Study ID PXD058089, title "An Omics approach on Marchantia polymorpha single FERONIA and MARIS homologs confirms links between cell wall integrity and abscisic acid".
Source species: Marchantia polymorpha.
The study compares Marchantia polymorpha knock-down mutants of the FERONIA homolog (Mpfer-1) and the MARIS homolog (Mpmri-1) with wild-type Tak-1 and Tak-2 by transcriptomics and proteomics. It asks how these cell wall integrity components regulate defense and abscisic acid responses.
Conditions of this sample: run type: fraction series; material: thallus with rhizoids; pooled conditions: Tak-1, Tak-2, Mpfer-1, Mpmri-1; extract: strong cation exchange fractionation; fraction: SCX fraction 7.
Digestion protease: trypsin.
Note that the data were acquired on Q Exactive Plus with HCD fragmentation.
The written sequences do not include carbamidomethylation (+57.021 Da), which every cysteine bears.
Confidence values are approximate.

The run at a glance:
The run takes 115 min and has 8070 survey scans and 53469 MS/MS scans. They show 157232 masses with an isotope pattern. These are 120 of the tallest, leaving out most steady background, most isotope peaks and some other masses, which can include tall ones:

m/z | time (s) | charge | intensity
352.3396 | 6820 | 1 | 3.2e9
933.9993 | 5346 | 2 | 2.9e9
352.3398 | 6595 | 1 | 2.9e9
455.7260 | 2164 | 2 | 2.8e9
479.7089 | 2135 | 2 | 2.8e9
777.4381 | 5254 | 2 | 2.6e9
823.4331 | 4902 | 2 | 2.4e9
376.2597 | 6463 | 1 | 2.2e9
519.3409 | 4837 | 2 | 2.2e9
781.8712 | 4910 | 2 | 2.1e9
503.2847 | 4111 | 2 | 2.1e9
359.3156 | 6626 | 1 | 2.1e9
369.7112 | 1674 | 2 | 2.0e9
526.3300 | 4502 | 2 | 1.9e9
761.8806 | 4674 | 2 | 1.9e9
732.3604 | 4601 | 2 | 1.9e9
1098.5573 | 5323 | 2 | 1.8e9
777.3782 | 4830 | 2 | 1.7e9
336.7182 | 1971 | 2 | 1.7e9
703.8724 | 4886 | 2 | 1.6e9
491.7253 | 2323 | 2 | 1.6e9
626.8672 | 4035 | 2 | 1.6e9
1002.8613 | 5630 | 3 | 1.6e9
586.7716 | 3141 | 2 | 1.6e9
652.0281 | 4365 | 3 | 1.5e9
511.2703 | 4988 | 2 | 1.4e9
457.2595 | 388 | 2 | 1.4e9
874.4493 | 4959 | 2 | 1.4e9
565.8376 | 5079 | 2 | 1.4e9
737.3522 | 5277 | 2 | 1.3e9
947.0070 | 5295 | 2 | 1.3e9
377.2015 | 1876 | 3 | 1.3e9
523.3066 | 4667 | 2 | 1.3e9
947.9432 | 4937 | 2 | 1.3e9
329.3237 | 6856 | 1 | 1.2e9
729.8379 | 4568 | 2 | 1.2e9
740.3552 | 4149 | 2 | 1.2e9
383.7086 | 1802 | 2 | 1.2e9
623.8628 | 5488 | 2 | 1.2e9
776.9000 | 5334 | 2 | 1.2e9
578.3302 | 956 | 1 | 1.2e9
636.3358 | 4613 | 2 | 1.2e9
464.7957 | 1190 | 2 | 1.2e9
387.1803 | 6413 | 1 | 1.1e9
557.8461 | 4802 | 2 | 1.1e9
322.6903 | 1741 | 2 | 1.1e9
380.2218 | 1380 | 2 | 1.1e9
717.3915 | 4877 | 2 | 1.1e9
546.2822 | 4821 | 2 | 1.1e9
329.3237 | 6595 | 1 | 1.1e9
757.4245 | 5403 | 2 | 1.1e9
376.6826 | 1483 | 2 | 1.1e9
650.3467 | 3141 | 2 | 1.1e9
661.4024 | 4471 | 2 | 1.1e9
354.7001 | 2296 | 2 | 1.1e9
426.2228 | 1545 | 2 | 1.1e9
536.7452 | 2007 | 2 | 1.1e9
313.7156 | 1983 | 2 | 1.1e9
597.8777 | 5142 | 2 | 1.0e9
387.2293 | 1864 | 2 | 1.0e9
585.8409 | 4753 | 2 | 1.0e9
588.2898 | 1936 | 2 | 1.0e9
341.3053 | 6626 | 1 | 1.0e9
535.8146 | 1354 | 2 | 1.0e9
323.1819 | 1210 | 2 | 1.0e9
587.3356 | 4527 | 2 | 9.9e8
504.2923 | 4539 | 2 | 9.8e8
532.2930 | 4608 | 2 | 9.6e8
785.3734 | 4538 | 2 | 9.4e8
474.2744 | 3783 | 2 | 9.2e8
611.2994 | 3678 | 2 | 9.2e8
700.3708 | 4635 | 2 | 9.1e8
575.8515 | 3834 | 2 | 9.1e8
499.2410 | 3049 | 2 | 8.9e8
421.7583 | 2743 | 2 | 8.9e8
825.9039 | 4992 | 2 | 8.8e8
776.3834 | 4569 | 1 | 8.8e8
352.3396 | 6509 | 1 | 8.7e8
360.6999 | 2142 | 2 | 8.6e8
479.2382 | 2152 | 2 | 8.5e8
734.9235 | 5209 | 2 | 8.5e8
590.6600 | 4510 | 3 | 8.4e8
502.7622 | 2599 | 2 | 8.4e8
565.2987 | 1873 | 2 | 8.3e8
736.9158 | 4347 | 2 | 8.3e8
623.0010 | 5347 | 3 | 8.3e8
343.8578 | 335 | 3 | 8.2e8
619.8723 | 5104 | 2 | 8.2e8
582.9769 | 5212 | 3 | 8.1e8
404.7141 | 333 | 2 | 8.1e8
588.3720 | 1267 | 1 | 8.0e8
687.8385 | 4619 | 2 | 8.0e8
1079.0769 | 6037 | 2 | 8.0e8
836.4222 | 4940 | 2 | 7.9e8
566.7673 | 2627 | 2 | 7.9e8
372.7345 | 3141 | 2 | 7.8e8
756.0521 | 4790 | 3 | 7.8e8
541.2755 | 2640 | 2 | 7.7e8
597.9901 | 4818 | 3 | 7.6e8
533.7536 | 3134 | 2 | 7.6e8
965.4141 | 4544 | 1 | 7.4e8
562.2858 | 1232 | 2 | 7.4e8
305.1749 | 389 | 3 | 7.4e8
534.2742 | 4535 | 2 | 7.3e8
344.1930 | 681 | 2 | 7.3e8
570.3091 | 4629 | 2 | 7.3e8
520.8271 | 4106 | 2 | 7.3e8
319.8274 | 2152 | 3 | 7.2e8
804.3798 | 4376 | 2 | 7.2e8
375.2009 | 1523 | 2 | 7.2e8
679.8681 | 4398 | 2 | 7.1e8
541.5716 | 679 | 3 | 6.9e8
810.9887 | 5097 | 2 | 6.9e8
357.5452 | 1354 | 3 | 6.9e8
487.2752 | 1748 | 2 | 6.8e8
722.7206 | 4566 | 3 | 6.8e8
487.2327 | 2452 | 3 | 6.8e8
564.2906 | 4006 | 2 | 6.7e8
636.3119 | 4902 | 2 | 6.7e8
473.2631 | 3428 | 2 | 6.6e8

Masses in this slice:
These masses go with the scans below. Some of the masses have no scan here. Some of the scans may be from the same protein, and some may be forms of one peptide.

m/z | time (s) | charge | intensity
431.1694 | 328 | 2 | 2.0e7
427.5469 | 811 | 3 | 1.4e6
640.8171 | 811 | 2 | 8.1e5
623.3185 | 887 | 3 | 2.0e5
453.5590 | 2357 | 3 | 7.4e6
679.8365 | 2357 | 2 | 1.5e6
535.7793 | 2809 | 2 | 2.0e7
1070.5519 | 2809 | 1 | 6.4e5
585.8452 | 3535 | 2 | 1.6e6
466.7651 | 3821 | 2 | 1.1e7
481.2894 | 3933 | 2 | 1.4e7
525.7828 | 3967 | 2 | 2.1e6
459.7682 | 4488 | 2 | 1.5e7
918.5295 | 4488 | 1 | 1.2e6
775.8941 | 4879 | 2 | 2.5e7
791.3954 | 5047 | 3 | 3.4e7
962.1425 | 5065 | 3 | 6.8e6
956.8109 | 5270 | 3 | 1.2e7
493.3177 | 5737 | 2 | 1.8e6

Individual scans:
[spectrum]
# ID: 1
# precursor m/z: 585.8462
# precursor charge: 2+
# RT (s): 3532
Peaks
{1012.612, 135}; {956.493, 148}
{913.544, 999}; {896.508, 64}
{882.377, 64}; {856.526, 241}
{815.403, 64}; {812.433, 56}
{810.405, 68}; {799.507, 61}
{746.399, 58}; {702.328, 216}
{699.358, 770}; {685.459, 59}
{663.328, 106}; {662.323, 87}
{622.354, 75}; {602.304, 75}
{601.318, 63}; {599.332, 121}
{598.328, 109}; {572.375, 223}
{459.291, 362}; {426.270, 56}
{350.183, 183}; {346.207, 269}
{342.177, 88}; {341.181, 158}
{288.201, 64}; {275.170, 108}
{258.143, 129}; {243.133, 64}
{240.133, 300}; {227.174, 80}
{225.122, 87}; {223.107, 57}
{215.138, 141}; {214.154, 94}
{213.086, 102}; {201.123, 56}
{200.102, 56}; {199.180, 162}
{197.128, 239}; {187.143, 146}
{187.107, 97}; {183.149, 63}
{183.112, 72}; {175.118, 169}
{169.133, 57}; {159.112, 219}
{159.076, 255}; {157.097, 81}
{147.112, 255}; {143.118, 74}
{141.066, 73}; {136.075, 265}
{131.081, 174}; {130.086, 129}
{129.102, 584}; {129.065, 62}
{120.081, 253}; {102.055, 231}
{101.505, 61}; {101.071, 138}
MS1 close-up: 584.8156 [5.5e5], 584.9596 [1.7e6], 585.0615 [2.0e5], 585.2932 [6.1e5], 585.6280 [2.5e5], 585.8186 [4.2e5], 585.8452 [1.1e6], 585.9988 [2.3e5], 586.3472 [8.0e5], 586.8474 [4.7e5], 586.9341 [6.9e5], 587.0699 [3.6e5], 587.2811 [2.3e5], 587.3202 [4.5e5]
Peptide: ASVGGNLILAQK
Confidence in the match: 99%
Annotated peaks: 101.071 [Imm-Q] | 129.102 [y1-H2O] | 130.086 [y1-NH3] | 131.081 [a2] | 141.066 [b2-H2O] | 147.112 [y1] | 159.076 [b2] | 240.133 [b3-H2O] | 258.143 [b3] | 275.170 [y2] | 342.177 [internal-GGNL] | 346.207 [y3] | 426.270 [internal-ILAQ] | 459.291 [y4] | 572.375 [y5] | 685.459 [y6] | 799.507 [y7] | 856.526 [y8] | 913.544 [y9] | 1012.612 [y10]

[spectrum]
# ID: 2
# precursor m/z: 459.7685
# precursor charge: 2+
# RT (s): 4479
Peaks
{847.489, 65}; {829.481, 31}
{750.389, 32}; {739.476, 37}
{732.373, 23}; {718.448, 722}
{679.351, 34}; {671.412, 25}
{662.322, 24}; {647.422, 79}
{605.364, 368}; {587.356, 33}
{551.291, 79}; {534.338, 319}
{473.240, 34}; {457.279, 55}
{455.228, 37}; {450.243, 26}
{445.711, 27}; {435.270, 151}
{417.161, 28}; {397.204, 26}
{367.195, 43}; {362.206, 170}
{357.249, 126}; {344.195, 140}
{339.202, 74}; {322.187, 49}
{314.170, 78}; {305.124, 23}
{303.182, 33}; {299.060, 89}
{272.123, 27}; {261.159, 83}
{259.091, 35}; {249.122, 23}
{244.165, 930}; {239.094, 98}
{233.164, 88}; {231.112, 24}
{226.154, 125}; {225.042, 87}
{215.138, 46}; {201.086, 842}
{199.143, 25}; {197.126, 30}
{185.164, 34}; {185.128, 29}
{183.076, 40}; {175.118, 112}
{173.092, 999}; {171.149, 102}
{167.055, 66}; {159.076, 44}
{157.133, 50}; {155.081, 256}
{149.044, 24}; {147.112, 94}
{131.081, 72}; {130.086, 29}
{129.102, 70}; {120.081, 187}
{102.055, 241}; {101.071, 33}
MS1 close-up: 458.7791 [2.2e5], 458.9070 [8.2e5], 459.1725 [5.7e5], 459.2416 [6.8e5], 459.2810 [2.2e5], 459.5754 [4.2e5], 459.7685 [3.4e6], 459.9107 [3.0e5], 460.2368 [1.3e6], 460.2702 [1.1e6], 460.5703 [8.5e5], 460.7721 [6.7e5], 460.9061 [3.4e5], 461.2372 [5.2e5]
Peptide: AELFTLPK
Confidence in the match: 99%
Annotated peaks: 102.055 [Imm-E] | 120.081 [Imm-F] | 129.102 [y1-H2O] | 130.086 [y1-NH3] | 147.112 [y1] | 173.092 [a2] | 183.076 [b2-H2O] | 197.126 [internal-TL-H2O] | 201.086 [b2] | 215.138 [internal-TL] | 226.154 [y2-H2O] | 231.112 [internal-FT-H2O] | 233.164 [internal-LF-CO] | 244.165 [y2] | 249.122 [internal-FT] | 261.159 [internal-LF] | 303.182 [y5^2] | 314.170 [b3] | 344.195 [internal-LFT-H2O] | 357.249 [y3] | 362.206 [internal-LFT] | 587.356 [y5-H2O] | 605.364 [y5] | 718.448 [y6] | 829.481 [y7-H2O] | 847.489 [y7]

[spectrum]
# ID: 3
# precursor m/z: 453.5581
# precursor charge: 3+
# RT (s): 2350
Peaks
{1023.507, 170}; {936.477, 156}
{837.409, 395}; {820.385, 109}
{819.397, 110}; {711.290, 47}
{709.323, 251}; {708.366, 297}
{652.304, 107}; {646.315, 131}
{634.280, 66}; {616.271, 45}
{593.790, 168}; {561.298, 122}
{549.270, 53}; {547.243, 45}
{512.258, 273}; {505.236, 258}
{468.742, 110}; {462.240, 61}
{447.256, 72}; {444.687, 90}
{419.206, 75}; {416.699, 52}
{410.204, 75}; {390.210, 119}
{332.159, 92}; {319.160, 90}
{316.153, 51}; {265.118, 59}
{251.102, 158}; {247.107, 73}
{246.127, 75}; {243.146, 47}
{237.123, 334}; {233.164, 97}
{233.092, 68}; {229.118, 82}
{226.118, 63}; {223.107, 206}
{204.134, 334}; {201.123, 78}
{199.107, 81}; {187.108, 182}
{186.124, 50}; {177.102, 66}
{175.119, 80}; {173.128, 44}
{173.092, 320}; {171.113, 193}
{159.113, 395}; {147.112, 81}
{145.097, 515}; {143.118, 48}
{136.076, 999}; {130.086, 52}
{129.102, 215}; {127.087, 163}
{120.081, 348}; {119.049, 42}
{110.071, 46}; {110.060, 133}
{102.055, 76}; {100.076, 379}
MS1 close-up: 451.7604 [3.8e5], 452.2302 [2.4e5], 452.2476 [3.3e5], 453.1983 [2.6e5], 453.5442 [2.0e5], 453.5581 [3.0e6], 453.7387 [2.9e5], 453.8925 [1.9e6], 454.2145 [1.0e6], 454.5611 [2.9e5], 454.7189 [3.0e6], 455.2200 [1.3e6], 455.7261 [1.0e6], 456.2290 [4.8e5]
Peptide: ATYSVEFNKDGK
Confidence in the match: 99%
Annotated peaks: 102.055 [Imm-E] | 120.081 [Imm-F] | 129.102 [y1-H2O] | 130.086 [y1-NH3] | 136.076 [Imm-Y] | 145.097 [a2] | 147.112 [y1] | 173.092 [b2] | 186.124 [y2-H2O] | 187.108 [y2-NH3] | 201.123 [internal-VE-CO] | 204.134 [y2] | 223.107 [internal-YS-CO] | 229.118 [internal-VE] | 233.092 [internal-YS-H2O] | 237.123 [internal-TY-CO] | 243.146 [internal-NK] | 247.107 [internal-TY-H2O] | 251.102 [internal-YS] | 265.118 [internal-TY] | 316.153 [internal-SVE] | 319.160 [y3] | 390.210 [internal-FNK] | 410.204 [y7-H2O^2] | 419.206 [y7^2] | 447.256 [y4] | 468.742 [y8^2] | 505.236 [internal-FNKD] | 512.258 [y9^2] | 561.298 [y5] | 593.790 [y10^2] | 708.366 [y6] | 819.397 [y7-H2O] | 820.385 [y7-NH3] | 837.409 [y7] | 936.477 [y8] | 1023.507 [y9]

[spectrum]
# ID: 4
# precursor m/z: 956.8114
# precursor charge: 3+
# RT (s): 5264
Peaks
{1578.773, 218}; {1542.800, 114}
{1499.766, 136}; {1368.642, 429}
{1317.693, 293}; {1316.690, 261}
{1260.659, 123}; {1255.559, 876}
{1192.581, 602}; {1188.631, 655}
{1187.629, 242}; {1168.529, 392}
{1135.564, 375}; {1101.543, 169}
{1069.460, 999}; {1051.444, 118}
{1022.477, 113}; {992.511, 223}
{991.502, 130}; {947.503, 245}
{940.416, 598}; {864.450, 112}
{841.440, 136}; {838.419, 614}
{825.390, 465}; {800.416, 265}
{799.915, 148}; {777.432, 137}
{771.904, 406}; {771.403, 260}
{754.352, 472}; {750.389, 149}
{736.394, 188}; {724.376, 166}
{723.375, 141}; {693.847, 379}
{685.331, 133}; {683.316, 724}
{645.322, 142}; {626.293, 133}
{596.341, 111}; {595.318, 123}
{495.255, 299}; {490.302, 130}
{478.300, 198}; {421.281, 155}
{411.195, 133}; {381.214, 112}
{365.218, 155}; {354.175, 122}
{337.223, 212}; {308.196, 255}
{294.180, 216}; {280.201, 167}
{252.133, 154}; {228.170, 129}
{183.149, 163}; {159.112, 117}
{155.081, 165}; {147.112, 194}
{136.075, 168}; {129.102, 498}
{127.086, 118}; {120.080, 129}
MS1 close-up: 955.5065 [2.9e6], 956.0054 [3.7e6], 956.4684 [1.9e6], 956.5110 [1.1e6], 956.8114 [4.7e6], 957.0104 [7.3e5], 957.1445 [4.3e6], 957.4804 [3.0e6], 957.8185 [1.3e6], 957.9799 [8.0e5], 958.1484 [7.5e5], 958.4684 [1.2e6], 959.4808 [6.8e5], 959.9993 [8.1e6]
Peptide: VKVDYDNSTLGPPILSVEDAAGMNSFK with an M+1 precursor
Confidence in the match: 99%
Annotated peaks: 120.080 [Imm-F] | 127.086 [internal-GP-CO] | 129.102 [y1-H2O] | 136.075 [Imm-Y] | 147.112 [y1] | 155.081 [internal-GP] | 228.170 [b2] | 252.133 [internal-GPP] | 294.180 [y2] | 308.196 [internal-PPI] | 365.218 [internal-LGPP] | 381.214 [y3] | 421.281 [internal-PPIL] | 495.255 [y4] | 626.293 [y5] | 645.322 [b12^2] | 683.316 [y6] | 685.331 [b13-NH3^2] | 693.847 [b13^2] | 750.389 [b14^2] | 754.352 [y7] | 825.390 [y8] | 838.419 [y16^2] | 841.440 [b16-H2O^2] | 940.416 [y9] | 1022.477 [b9] | 1051.444 [y10-H2O] | 1069.460 [y10] | 1135.564 [b10] | 1168.529 [y11] | 1192.581 [b11] | 1255.559 [y12] | 1368.642 [y13] | 1499.766 [b14] | 1578.773 [y15]

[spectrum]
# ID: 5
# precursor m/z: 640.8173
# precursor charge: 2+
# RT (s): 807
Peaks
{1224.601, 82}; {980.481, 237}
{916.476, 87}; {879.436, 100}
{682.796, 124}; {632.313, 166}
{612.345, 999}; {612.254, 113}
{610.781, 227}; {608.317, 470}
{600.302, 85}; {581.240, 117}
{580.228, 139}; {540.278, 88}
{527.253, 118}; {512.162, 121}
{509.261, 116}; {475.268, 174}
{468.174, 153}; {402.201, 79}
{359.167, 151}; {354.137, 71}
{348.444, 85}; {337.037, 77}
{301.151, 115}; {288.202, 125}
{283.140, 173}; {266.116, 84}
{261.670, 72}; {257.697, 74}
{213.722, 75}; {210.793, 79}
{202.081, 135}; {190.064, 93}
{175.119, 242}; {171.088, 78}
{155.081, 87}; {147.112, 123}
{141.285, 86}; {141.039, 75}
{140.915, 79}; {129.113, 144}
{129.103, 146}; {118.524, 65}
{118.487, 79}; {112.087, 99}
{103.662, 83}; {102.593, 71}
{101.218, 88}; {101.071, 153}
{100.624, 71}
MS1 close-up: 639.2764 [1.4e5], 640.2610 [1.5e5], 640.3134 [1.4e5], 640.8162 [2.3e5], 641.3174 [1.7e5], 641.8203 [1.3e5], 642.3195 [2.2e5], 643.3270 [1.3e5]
Peptide: NSVTSM(ox)ENVKR
Confidence in the match: 90%
Annotated peaks: 112.087 [Imm-R-NH3] | 129.113 [Imm-R] | 175.119 [y1] | 202.081 [b2] | 283.140 [b3-H2O] | 301.151 [b3] | 402.201 [b4] | 540.278 [y9^2] | 632.313 [precursor-NH3^2] | 879.436 [y7] | 980.481 [y8]

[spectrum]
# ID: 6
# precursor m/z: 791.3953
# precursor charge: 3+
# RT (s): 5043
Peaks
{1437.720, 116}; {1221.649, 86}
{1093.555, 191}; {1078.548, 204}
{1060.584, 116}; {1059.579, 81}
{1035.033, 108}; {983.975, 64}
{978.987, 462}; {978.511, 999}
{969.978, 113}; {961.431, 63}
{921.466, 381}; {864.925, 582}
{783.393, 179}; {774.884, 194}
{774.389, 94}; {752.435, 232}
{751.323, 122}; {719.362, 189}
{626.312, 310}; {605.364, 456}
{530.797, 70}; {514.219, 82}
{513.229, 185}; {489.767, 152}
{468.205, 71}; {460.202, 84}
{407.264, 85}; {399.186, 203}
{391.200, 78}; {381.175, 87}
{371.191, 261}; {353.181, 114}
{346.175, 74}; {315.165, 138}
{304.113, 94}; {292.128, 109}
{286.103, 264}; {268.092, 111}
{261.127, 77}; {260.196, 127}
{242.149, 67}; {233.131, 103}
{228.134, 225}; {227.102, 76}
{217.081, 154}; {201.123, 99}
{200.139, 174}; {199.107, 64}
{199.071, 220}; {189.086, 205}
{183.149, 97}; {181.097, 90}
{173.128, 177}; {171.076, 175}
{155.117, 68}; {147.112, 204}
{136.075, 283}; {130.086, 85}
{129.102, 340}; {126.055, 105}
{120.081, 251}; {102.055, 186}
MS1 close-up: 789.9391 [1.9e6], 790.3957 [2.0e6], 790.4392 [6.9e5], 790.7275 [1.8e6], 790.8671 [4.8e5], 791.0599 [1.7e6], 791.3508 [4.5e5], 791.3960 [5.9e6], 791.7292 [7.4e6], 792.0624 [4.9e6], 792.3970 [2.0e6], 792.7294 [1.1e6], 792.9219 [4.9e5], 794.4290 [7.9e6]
Peptide: ESSLNLYQSEKDPEFPTFLK
Confidence in the match: 99%
Annotated peaks: 102.055 [a1] | 120.081 [Imm-F] | 129.102 [y1-H2O] | 130.086 [y1-NH3] | 136.075 [Imm-Y] | 147.112 [y1] | 173.128 [internal-SL-CO] | 181.097 [internal-PT-H2O] | 189.086 [a2] | 199.071 [b2-H2O] | 199.107 [internal-PT] | 200.139 [internal-LN-CO] | 201.123 [internal-SL] | 217.081 [b2] | 227.102 [internal-PE] | 228.134 [internal-LN] | 260.196 [y2] | 286.103 [b3-H2O] | 292.128 [internal-YQ] | 304.113 [b3] | 315.165 [internal-SLN] | 346.175 [internal-FPT] | 391.200 [internal-NLY] | 399.186 [b4-H2O] | 407.264 [y3] | 460.202 [internal-SEKD] | 489.767 [y8^2] | 513.229 [b5-H2O] | 605.364 [y5] | 626.312 [b6-H2O] | 719.362 [y12^2] | 752.435 [y6] | 774.389 [y13-H2O^2] | 774.884 [y13-NH3^2] | 783.393 [y13^2] | 864.925 [y14^2] | 921.466 [y15^2] | 969.978 [y16-NH3^2] | 1035.033 [y17^2] | 1078.548 [y18^2] | 1093.555 [y9] | 1221.649 [y10] | 1437.720 [y12]

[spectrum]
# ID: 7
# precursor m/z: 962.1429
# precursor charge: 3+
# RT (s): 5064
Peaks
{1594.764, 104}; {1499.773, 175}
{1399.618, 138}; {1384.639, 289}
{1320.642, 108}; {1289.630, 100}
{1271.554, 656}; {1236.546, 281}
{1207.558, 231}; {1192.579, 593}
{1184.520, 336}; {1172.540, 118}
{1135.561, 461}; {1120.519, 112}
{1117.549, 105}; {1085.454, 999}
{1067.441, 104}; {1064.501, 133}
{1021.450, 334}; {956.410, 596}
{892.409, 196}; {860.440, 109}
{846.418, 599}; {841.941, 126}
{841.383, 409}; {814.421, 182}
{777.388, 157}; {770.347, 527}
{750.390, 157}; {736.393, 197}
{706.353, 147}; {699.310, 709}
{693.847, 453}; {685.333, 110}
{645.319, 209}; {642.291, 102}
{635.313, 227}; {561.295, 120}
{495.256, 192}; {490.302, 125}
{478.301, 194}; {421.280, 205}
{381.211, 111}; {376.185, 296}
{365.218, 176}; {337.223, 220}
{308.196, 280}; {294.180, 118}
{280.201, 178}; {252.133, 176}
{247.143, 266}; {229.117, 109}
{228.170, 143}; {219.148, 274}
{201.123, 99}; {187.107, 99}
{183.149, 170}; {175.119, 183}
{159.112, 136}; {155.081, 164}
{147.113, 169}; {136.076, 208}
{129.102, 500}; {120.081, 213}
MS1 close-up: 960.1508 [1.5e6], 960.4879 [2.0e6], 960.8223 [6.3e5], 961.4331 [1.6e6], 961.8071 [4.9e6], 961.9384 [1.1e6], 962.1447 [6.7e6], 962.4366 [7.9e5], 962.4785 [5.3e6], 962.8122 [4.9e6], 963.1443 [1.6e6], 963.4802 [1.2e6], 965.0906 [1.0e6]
Peptide: VKVDYDNSTLGPPILSVEDAAGM(ox)NSFK with an M+1 precursor
Confidence in the match: 99%
Annotated peaks: 120.081 [Imm-F] | 129.102 [y1-H2O] | 136.076 [Imm-Y] | 147.113 [y1] | 155.081 [internal-GP] | 159.112 [internal-SV-CO] | 187.107 [internal-SV] | 201.123 [internal-LS] | 228.170 [b2] | 229.117 [internal-VE] | 252.133 [internal-GPP] | 294.180 [y2] | 308.196 [internal-PPI] | 365.218 [internal-LGPP] | 381.211 [y3] | 421.280 [internal-PPIL] | 495.256 [y4] | 635.313 [y6-CH4SO] | 642.291 [y5] | 645.319 [b12^2] | 685.333 [b13-NH3^2] | 693.847 [b13^2] | 699.310 [y6] | 706.353 [y7-CH4SO] | 750.390 [b14^2] | 770.347 [y7] | 777.388 [y8-CH4SO] | 814.421 [y16-CH4SO^2] | 841.383 [y8] | 841.941 [b16-NH3^2] | 846.418 [y16^2] | 892.409 [y9-CH4SO] | 956.410 [y9] | 1021.450 [y10-CH4SO] | 1067.441 [y10-H2O] | 1085.454 [y10] | 1117.549 [b10-H2O] | 1120.519 [y11-CH4SO] | 1135.561 [b10] | 1184.520 [y11] | 1192.579 [b11] | 1207.558 [y12-CH4SO] | 1271.554 [y12] | 1289.630 [b12] | 1320.642 [y13-CH4SO] | 1384.639 [y13] | 1499.773 [b14] | 1594.764 [y15]

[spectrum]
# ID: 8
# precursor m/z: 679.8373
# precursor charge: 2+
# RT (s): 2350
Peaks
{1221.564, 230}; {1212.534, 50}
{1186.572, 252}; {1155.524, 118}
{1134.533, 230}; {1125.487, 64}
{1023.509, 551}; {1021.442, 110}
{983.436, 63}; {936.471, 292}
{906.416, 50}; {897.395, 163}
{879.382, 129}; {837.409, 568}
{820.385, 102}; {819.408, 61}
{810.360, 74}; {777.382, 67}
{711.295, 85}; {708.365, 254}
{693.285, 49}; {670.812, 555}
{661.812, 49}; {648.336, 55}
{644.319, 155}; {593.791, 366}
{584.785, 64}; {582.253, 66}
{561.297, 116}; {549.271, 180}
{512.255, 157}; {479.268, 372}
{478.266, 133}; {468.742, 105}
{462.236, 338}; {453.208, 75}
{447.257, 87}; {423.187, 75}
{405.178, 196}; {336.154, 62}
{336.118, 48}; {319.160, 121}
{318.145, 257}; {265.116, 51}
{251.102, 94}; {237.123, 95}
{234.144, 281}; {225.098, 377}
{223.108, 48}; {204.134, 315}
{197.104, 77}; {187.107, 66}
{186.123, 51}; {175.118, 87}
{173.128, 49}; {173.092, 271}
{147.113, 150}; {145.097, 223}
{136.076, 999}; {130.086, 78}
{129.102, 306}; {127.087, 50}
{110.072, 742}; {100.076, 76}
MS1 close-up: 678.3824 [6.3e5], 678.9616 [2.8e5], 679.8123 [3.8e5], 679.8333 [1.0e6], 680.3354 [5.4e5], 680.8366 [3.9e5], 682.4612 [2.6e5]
The same neutral mass as scan 3, in a different charge state and at about the same time. Shared peaks include that scan's y5, y6, y7, y8, y8^2, y9, y9^2 and y10^2.
Peptide: ATYSVEFNKDGK
Confidence in the match: 90%
Annotated peaks: 129.102 [y1-H2O] | 130.086 [y1-NH3] | 136.076 [Imm-Y] | 145.097 [a2] | 147.113 [y1] | 173.092 [b2] | 186.123 [y2-H2O] | 187.107 [y2-NH3] | 204.134 [y2] | 223.108 [internal-YS-CO] | 237.123 [internal-TY-CO] | 251.102 [internal-YS] | 265.116 [internal-TY] | 318.145 [b3-H2O] | 319.160 [y3] | 336.154 [b3] | 405.178 [b4-H2O] | 423.187 [b4] | 447.257 [y4] | 468.742 [y8^2] | 512.255 [y9^2] | 561.297 [y5] | 584.785 [y10-H2O^2] | 593.791 [y10^2] | 644.319 [y11^2] | 708.365 [y6] | 819.408 [y7-H2O] | 820.385 [y7-NH3] | 837.409 [y7] | 936.471 [y8] | 1023.509 [y9] | 1155.524 [b10] | 1186.572 [y10]
Looks chimeric with: HSLDEEVSPMSK (2+, m/z 679.82): 225.098 [b2] | 234.144 [y2] | 453.208 [b4] | 462.236 [y4] | 549.271 [y5] | 582.253 [b5] | 648.336 [y6] | 711.295 [b6] | 777.382 [y7] | 810.360 [b7] | 897.395 [b8] | 906.416 [y8] | 1021.442 [y9] | 1125.487 [b10] | 1134.533 [y10] | 1221.564 [y11]

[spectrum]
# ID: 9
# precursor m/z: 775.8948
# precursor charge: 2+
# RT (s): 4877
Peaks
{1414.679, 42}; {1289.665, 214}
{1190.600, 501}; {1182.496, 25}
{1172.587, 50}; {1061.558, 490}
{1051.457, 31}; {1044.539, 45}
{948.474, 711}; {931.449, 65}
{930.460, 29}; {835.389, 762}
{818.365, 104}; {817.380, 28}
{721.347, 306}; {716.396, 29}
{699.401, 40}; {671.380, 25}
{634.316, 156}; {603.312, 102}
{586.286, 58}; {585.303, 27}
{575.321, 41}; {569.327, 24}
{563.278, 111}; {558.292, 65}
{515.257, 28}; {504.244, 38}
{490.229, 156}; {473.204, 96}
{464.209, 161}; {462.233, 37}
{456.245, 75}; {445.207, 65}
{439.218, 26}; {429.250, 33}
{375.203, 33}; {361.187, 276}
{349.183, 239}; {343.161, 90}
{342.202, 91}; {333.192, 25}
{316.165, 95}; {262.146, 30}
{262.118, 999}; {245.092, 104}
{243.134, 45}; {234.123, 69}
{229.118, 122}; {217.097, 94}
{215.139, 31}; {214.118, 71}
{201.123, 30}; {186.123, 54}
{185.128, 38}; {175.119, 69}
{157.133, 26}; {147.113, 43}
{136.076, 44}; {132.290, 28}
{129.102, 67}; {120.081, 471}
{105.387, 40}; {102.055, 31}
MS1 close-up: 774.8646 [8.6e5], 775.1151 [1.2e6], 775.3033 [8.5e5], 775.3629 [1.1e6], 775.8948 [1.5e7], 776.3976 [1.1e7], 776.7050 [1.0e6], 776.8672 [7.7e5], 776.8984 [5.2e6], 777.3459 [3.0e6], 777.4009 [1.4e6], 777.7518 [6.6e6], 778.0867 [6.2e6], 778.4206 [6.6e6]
Peptide: FNVELLNSAVDSSR
Confidence in the match: 99%
Annotated peaks: 102.055 [Imm-E] | 120.081 [Imm-F] | 175.119 [y1] | 186.123 [internal-NV-CO] | 201.123 [internal-VE-CO] | 214.118 [internal-NV] | 215.139 [internal-EL-CO] | 229.118 [internal-VE] | 234.123 [a2] | 243.134 [internal-EL] | 245.092 [b2-NH3] | 262.118 [b2] | 333.192 [a3] | 342.202 [internal-VEL] | 343.161 [internal-NVE] | 349.183 [y3] | 361.187 [b3] | 456.245 [internal-NVEL] | 462.233 [a4] | 464.209 [y4] | 473.204 [b4-NH3] | 490.229 [b4] | 563.278 [y5] | 575.321 [a5] | 585.303 [b5-H2O] | 586.286 [b5-NH3] | 603.312 [b5] | 634.316 [y6] | 716.396 [b6] | 721.347 [y7] | 817.380 [y8-H2O] | 818.365 [y8-NH3] | 835.389 [y8] | 930.460 [y9-H2O] | 931.449 [y9-NH3] | 948.474 [y9] | 1044.539 [y10-NH3] | 1061.558 [y10] | 1172.587 [y11-H2O] | 1190.600 [y11] | 1289.665 [y12]

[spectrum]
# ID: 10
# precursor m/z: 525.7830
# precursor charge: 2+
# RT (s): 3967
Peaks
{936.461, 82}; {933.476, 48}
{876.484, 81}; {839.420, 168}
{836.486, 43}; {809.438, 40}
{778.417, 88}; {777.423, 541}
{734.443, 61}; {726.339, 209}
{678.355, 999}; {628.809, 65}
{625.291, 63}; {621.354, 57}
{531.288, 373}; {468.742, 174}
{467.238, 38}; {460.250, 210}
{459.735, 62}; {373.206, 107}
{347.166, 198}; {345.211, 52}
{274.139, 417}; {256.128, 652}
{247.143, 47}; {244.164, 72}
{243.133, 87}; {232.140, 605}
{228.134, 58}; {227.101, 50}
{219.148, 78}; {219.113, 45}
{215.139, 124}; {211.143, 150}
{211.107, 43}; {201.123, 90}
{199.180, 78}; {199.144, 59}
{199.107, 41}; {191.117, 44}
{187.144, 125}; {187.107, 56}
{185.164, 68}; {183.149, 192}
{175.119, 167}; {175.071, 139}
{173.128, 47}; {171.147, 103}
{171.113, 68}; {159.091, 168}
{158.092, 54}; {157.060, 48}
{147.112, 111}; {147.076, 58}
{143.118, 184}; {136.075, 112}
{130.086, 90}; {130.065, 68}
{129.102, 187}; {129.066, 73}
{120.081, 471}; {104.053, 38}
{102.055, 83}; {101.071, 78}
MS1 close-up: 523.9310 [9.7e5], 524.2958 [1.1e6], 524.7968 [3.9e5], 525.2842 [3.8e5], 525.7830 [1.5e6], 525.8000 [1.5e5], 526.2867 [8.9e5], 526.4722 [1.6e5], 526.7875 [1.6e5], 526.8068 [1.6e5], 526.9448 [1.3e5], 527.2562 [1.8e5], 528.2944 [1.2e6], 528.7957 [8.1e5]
Peptide: SSVVFAIN(deam)GR
Confidence in the match: 99%
Annotated peaks: 120.081 [Imm-F] | 147.076 [a2] | 157.060 [b2-H2O] | 158.092 [y1-NH3] | 171.147 [internal-VV-CO] | 175.071 [b2] | 175.119 [y1] | 187.107 [internal-SV] | 191.117 [internal-FA-CO] | 199.144 [internal-VV] | 219.113 [internal-FA] | 219.148 [internal-VF-CO] | 232.140 [y2] | 247.143 [internal-VF] | 256.128 [b3-H2O] | 274.139 [b3] | 345.211 [a4] | 347.166 [y3] | 373.206 [b4] | 460.250 [y4] | 531.288 [y5] | 678.355 [y6] | 777.423 [y7] | 876.484 [y8]

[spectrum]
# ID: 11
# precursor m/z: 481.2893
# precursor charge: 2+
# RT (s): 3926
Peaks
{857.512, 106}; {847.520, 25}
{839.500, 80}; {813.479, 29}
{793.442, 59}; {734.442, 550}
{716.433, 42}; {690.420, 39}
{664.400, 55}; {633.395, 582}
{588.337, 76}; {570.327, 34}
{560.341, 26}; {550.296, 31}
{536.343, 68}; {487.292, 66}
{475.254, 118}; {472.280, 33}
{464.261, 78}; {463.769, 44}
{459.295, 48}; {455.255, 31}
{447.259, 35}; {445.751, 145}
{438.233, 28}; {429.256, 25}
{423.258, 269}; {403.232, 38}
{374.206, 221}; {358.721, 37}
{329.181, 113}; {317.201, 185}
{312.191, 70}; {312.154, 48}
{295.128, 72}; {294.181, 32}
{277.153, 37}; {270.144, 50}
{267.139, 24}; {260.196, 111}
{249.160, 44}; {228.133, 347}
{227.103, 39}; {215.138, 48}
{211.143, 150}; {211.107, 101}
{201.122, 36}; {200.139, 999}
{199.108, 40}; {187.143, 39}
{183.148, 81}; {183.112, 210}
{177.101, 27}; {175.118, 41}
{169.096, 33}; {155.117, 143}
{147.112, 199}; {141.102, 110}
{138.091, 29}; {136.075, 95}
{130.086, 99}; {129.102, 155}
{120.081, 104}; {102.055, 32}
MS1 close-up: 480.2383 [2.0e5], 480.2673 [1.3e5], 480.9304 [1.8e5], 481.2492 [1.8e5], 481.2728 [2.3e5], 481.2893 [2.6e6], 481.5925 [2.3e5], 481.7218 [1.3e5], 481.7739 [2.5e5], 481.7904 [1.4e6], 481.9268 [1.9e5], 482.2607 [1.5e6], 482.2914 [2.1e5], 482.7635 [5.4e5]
Peptide: NLTPIYLK
Confidence in the match: 99%
Annotated peaks: 129.102 [y1-H2O] | 130.086 [y1-NH3] | 136.075 [Imm-Y] | 147.112 [y1] | 183.148 [internal-PI-CO] | 187.143 [internal-LT-CO] | 199.108 [internal-TP] | 200.139 [a2] | 211.107 [b2-NH3] | 211.143 [internal-PI] | 215.138 [internal-LT] | 228.133 [b2] | 249.160 [internal-IY-CO] | 260.196 [y2] | 277.153 [internal-IY] | 294.181 [internal-LTP-H2O] | 312.154 [b3-NH3] | 312.191 [internal-LTP] | 317.201 [y5^2] | 329.181 [b3] | 358.721 [y6-H2O^2] | 374.206 [internal-PIY] | 423.258 [y3] | 472.280 [precursor-H2O^2] | 475.254 [internal-TPIY] | 487.292 [internal-PIYL] | 536.343 [y4] | 633.395 [y5] | 716.433 [y6-H2O] | 734.442 [y6] | 847.520 [y7]

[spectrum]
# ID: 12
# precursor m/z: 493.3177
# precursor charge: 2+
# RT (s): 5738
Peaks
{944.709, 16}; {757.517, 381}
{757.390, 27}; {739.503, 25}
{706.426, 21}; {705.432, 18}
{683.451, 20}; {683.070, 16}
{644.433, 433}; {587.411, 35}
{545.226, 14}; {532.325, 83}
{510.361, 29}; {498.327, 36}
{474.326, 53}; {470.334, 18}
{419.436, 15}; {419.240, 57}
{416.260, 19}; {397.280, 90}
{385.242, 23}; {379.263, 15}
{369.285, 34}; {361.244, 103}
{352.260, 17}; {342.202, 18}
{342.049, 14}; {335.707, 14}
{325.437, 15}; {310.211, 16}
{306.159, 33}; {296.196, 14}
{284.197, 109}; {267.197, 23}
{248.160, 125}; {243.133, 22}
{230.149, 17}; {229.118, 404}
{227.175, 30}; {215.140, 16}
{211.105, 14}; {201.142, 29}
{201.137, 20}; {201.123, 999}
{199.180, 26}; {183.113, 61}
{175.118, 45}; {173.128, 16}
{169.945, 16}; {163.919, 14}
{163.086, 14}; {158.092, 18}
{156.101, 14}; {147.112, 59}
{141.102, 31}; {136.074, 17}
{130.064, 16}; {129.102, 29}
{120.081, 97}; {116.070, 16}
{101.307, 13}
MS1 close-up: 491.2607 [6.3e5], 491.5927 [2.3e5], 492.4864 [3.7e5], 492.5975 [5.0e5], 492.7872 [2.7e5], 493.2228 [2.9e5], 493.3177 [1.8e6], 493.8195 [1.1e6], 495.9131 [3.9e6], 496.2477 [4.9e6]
Peptide: DLLGLLLTK
Confidence in the match: 99%
Annotated peaks: 129.102 [y1-H2O] | 147.112 [y1] | 199.180 [internal-LL-CO] | 201.123 [a2] | 211.105 [b2-H2O] | 215.140 [internal-LT] | 227.175 [internal-LL] | 229.118 [b2] | 230.149 [y2-H2O] | 248.160 [y2] | 284.197 [internal-LLG] | 342.202 [b3] | 361.244 [y3] | 379.263 [y7^2] | 397.280 [internal-LLGL] | 474.326 [y4] | 587.411 [y5] | 644.433 [y6] | 739.503 [y7-H2O] | 757.517 [y7]

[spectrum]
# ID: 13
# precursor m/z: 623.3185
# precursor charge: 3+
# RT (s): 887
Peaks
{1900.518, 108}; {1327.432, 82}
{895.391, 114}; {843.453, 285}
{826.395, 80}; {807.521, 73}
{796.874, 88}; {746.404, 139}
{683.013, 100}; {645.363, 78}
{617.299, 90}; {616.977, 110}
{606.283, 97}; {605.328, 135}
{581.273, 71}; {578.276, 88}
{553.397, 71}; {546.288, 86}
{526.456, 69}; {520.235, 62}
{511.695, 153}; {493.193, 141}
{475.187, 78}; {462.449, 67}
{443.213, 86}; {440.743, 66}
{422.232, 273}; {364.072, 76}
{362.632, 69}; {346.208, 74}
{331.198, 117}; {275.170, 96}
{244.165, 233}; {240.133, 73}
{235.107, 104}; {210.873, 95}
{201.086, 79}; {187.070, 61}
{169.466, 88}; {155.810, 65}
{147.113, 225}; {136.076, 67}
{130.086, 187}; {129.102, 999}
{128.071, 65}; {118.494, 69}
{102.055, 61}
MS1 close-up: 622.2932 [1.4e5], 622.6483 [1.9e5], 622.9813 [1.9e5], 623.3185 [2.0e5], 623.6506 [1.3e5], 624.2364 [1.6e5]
Peptide: KSSM(ox)GAESTKPTVAEAQK with an M+2 precursor
Confidence in the match: 90%
Annotated peaks: 102.055 [Imm-E] | 129.102 [y1-H2O] | 130.086 [y1-NH3] | 147.113 [y1] | 275.170 [y2] | 346.208 [y3] | 422.232 [y8^2] | 546.288 [y5] | 616.977 [precursor-NH3^3] | 645.363 [y6] | 746.404 [y7] | 843.453 [y8] | 895.391 [b9]

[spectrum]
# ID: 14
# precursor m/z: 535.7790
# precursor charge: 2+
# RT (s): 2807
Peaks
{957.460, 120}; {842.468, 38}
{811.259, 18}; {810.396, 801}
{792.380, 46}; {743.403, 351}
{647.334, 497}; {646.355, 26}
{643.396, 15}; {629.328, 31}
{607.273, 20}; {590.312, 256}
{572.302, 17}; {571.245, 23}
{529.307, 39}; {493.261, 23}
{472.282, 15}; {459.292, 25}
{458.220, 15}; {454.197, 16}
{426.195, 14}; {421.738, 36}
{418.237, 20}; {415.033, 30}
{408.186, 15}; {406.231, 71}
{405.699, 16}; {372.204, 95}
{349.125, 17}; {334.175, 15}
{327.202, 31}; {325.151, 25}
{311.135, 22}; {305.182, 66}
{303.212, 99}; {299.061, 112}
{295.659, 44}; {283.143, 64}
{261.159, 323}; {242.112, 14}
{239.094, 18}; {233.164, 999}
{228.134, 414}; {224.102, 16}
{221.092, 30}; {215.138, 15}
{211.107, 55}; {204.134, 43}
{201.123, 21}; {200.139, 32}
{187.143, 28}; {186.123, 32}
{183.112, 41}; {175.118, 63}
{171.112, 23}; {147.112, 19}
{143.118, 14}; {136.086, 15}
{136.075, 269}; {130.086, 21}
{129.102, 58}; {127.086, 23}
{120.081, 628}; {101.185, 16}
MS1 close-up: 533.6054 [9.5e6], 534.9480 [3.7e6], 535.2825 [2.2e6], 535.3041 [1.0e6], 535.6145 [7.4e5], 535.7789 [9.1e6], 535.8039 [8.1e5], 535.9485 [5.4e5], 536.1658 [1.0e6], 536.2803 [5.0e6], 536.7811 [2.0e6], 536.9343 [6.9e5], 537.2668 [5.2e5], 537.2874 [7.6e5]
Peptide: LFYGPSTTGK
Confidence in the match: 99%
Annotated peaks: 120.081 [Imm-F] | 129.102 [y1-H2O] | 130.086 [y1-NH3] | 136.075 [Imm-Y] | 147.112 [y1] | 186.123 [y2-H2O] | 204.134 [y2] | 221.092 [internal-YG] | 224.102 [internal-GPS-H2O] | 233.164 [a2] | 242.112 [internal-GPS] | 261.159 [b2] | 283.143 [internal-FY-CO] | 295.659 [y6^2] | 305.182 [y3] | 311.135 [internal-FY] | 405.699 [y8^2] | 406.231 [y4] | 493.261 [y5] | 572.302 [y6-H2O] | 590.312 [y6] | 629.328 [y7-H2O] | 647.334 [y7] | 792.380 [y8-H2O] | 810.396 [y8] | 957.460 [y9]

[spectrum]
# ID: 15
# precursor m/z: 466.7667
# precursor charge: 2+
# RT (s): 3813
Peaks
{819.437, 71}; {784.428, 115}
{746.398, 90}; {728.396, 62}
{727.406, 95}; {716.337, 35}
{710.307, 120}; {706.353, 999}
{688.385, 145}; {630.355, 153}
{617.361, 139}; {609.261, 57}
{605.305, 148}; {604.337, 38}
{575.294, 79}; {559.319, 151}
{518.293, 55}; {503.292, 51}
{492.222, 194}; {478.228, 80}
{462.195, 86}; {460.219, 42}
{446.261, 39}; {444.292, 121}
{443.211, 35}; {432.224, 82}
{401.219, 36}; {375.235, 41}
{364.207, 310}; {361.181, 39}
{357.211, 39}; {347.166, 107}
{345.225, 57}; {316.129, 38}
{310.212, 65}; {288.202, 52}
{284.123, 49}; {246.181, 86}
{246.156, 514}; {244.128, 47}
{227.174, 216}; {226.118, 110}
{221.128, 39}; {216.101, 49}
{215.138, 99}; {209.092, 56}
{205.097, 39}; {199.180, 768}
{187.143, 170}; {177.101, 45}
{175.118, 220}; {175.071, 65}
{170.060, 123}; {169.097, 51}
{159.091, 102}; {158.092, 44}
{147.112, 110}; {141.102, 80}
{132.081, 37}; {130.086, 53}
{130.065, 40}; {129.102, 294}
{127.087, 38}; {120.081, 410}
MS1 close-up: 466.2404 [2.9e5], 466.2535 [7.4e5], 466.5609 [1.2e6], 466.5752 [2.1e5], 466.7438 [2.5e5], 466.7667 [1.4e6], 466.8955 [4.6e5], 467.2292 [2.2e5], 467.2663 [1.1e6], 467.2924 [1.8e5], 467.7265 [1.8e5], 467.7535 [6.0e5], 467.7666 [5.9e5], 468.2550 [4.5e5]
Peptide: LITIMDAR
Confidence in the match: 99%
Annotated peaks: 158.092 [y1-NH3] | 175.118 [y1] | 187.143 [internal-IT-CO] | 199.180 [a2] | 215.138 [internal-IT] | 227.174 [b2] | 246.156 [y2] | 310.212 [b3-H2O] | 361.181 [y3] | 401.219 [y7-H2O^2] | 492.222 [y4] | 605.305 [y5] | 706.353 [y6] | 819.437 [y7]

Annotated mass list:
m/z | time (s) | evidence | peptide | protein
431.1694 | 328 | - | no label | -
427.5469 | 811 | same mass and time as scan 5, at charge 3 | NSVTSM(ox)ENVKR | FAD-binding PCMH-type domain-containing protein (A0A2R6XIP6)
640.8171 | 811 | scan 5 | NSVTSM(ox)ENVKR | FAD-binding PCMH-type domain-containing protein (A0A2R6XIP6)
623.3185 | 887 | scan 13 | KSSM(ox)GAESTKPTVAEAQK with an M+2 precursor | FAD-binding PCMH-type domain-containing protein (A0A2R6XIP6)
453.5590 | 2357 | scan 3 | ATYSVEFNKDGK | FAD-binding PCMH-type domain-containing protein (A0A2R6XIP6)
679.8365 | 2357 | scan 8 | ATYSVEFNKDGK | FAD-binding PCMH-type domain-containing protein (A0A2R6XIP6)
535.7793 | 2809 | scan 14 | LFYGPSTTGK | FAD-binding PCMH-type domain-containing protein (A0A2R6XIP6)
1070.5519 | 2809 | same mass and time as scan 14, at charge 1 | LFYGPSTTGK | FAD-binding PCMH-type domain-containing protein (A0A2R6XIP6)
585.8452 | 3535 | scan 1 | ASVGGNLILAQK | FAD-binding PCMH-type domain-containing protein (A0A2R6XIP6)
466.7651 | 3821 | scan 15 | LITIMDAR | FAD-binding PCMH-type domain-containing protein (A0A2R6XIP6)
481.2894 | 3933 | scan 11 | NLTPIYLK | FAD-binding PCMH-type domain-containing protein (A0A2R6XIP6)
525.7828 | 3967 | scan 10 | SSVVFAIN(deam)GR | FAD-binding PCMH-type domain-containing protein (A0A2R6XIP6)
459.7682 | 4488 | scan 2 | AELFTLPK | FAD-binding PCMH-type domain-containing protein (A0A2R6XIP6)
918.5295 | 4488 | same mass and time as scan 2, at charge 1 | AELFTLPK | FAD-binding PCMH-type domain-containing protein (A0A2R6XIP6)
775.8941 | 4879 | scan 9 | FNVELLNSAVDSSR | FAD-binding PCMH-type domain-containing protein (A0A2R6XIP6)
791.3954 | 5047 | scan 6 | ESSLNLYQSEKDPEFPTFLK | FAD-binding PCMH-type domain-containing protein (A0A2R6XIP6)
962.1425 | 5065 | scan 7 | VKVDYDNSTLGPPILSVEDAAGM(ox)NSFK with an M+1 precursor | FAD-binding PCMH-type domain-containing protein (A0A2R6XIP6)
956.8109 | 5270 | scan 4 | VKVDYDNSTLGPPILSVEDAAGMNSFK with an M+1 precursor | FAD-binding PCMH-type domain-containing protein (A0A2R6XIP6)
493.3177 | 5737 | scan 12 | DLLGLLLTK | FAD-binding PCMH-type domain-containing protein (A0A2R6XIP6)

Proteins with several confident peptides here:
- Scans 1, 2, 3, 4, 5, 6, 7, 8, 9, 10, 11, 12, 13, 14 and 15: 13 peptides of FAD-binding PCMH-type domain-containing protein (MARPO_0013s0153, A0A2R6XIP6). These scans cover residues 16-25, 145-162, 207-226, 320-327, 351-362, 786-812, 949-960, 980-988, 1058-1075, 1214-1221, 1348-1361 and 1420-1430 of its 1449 residues.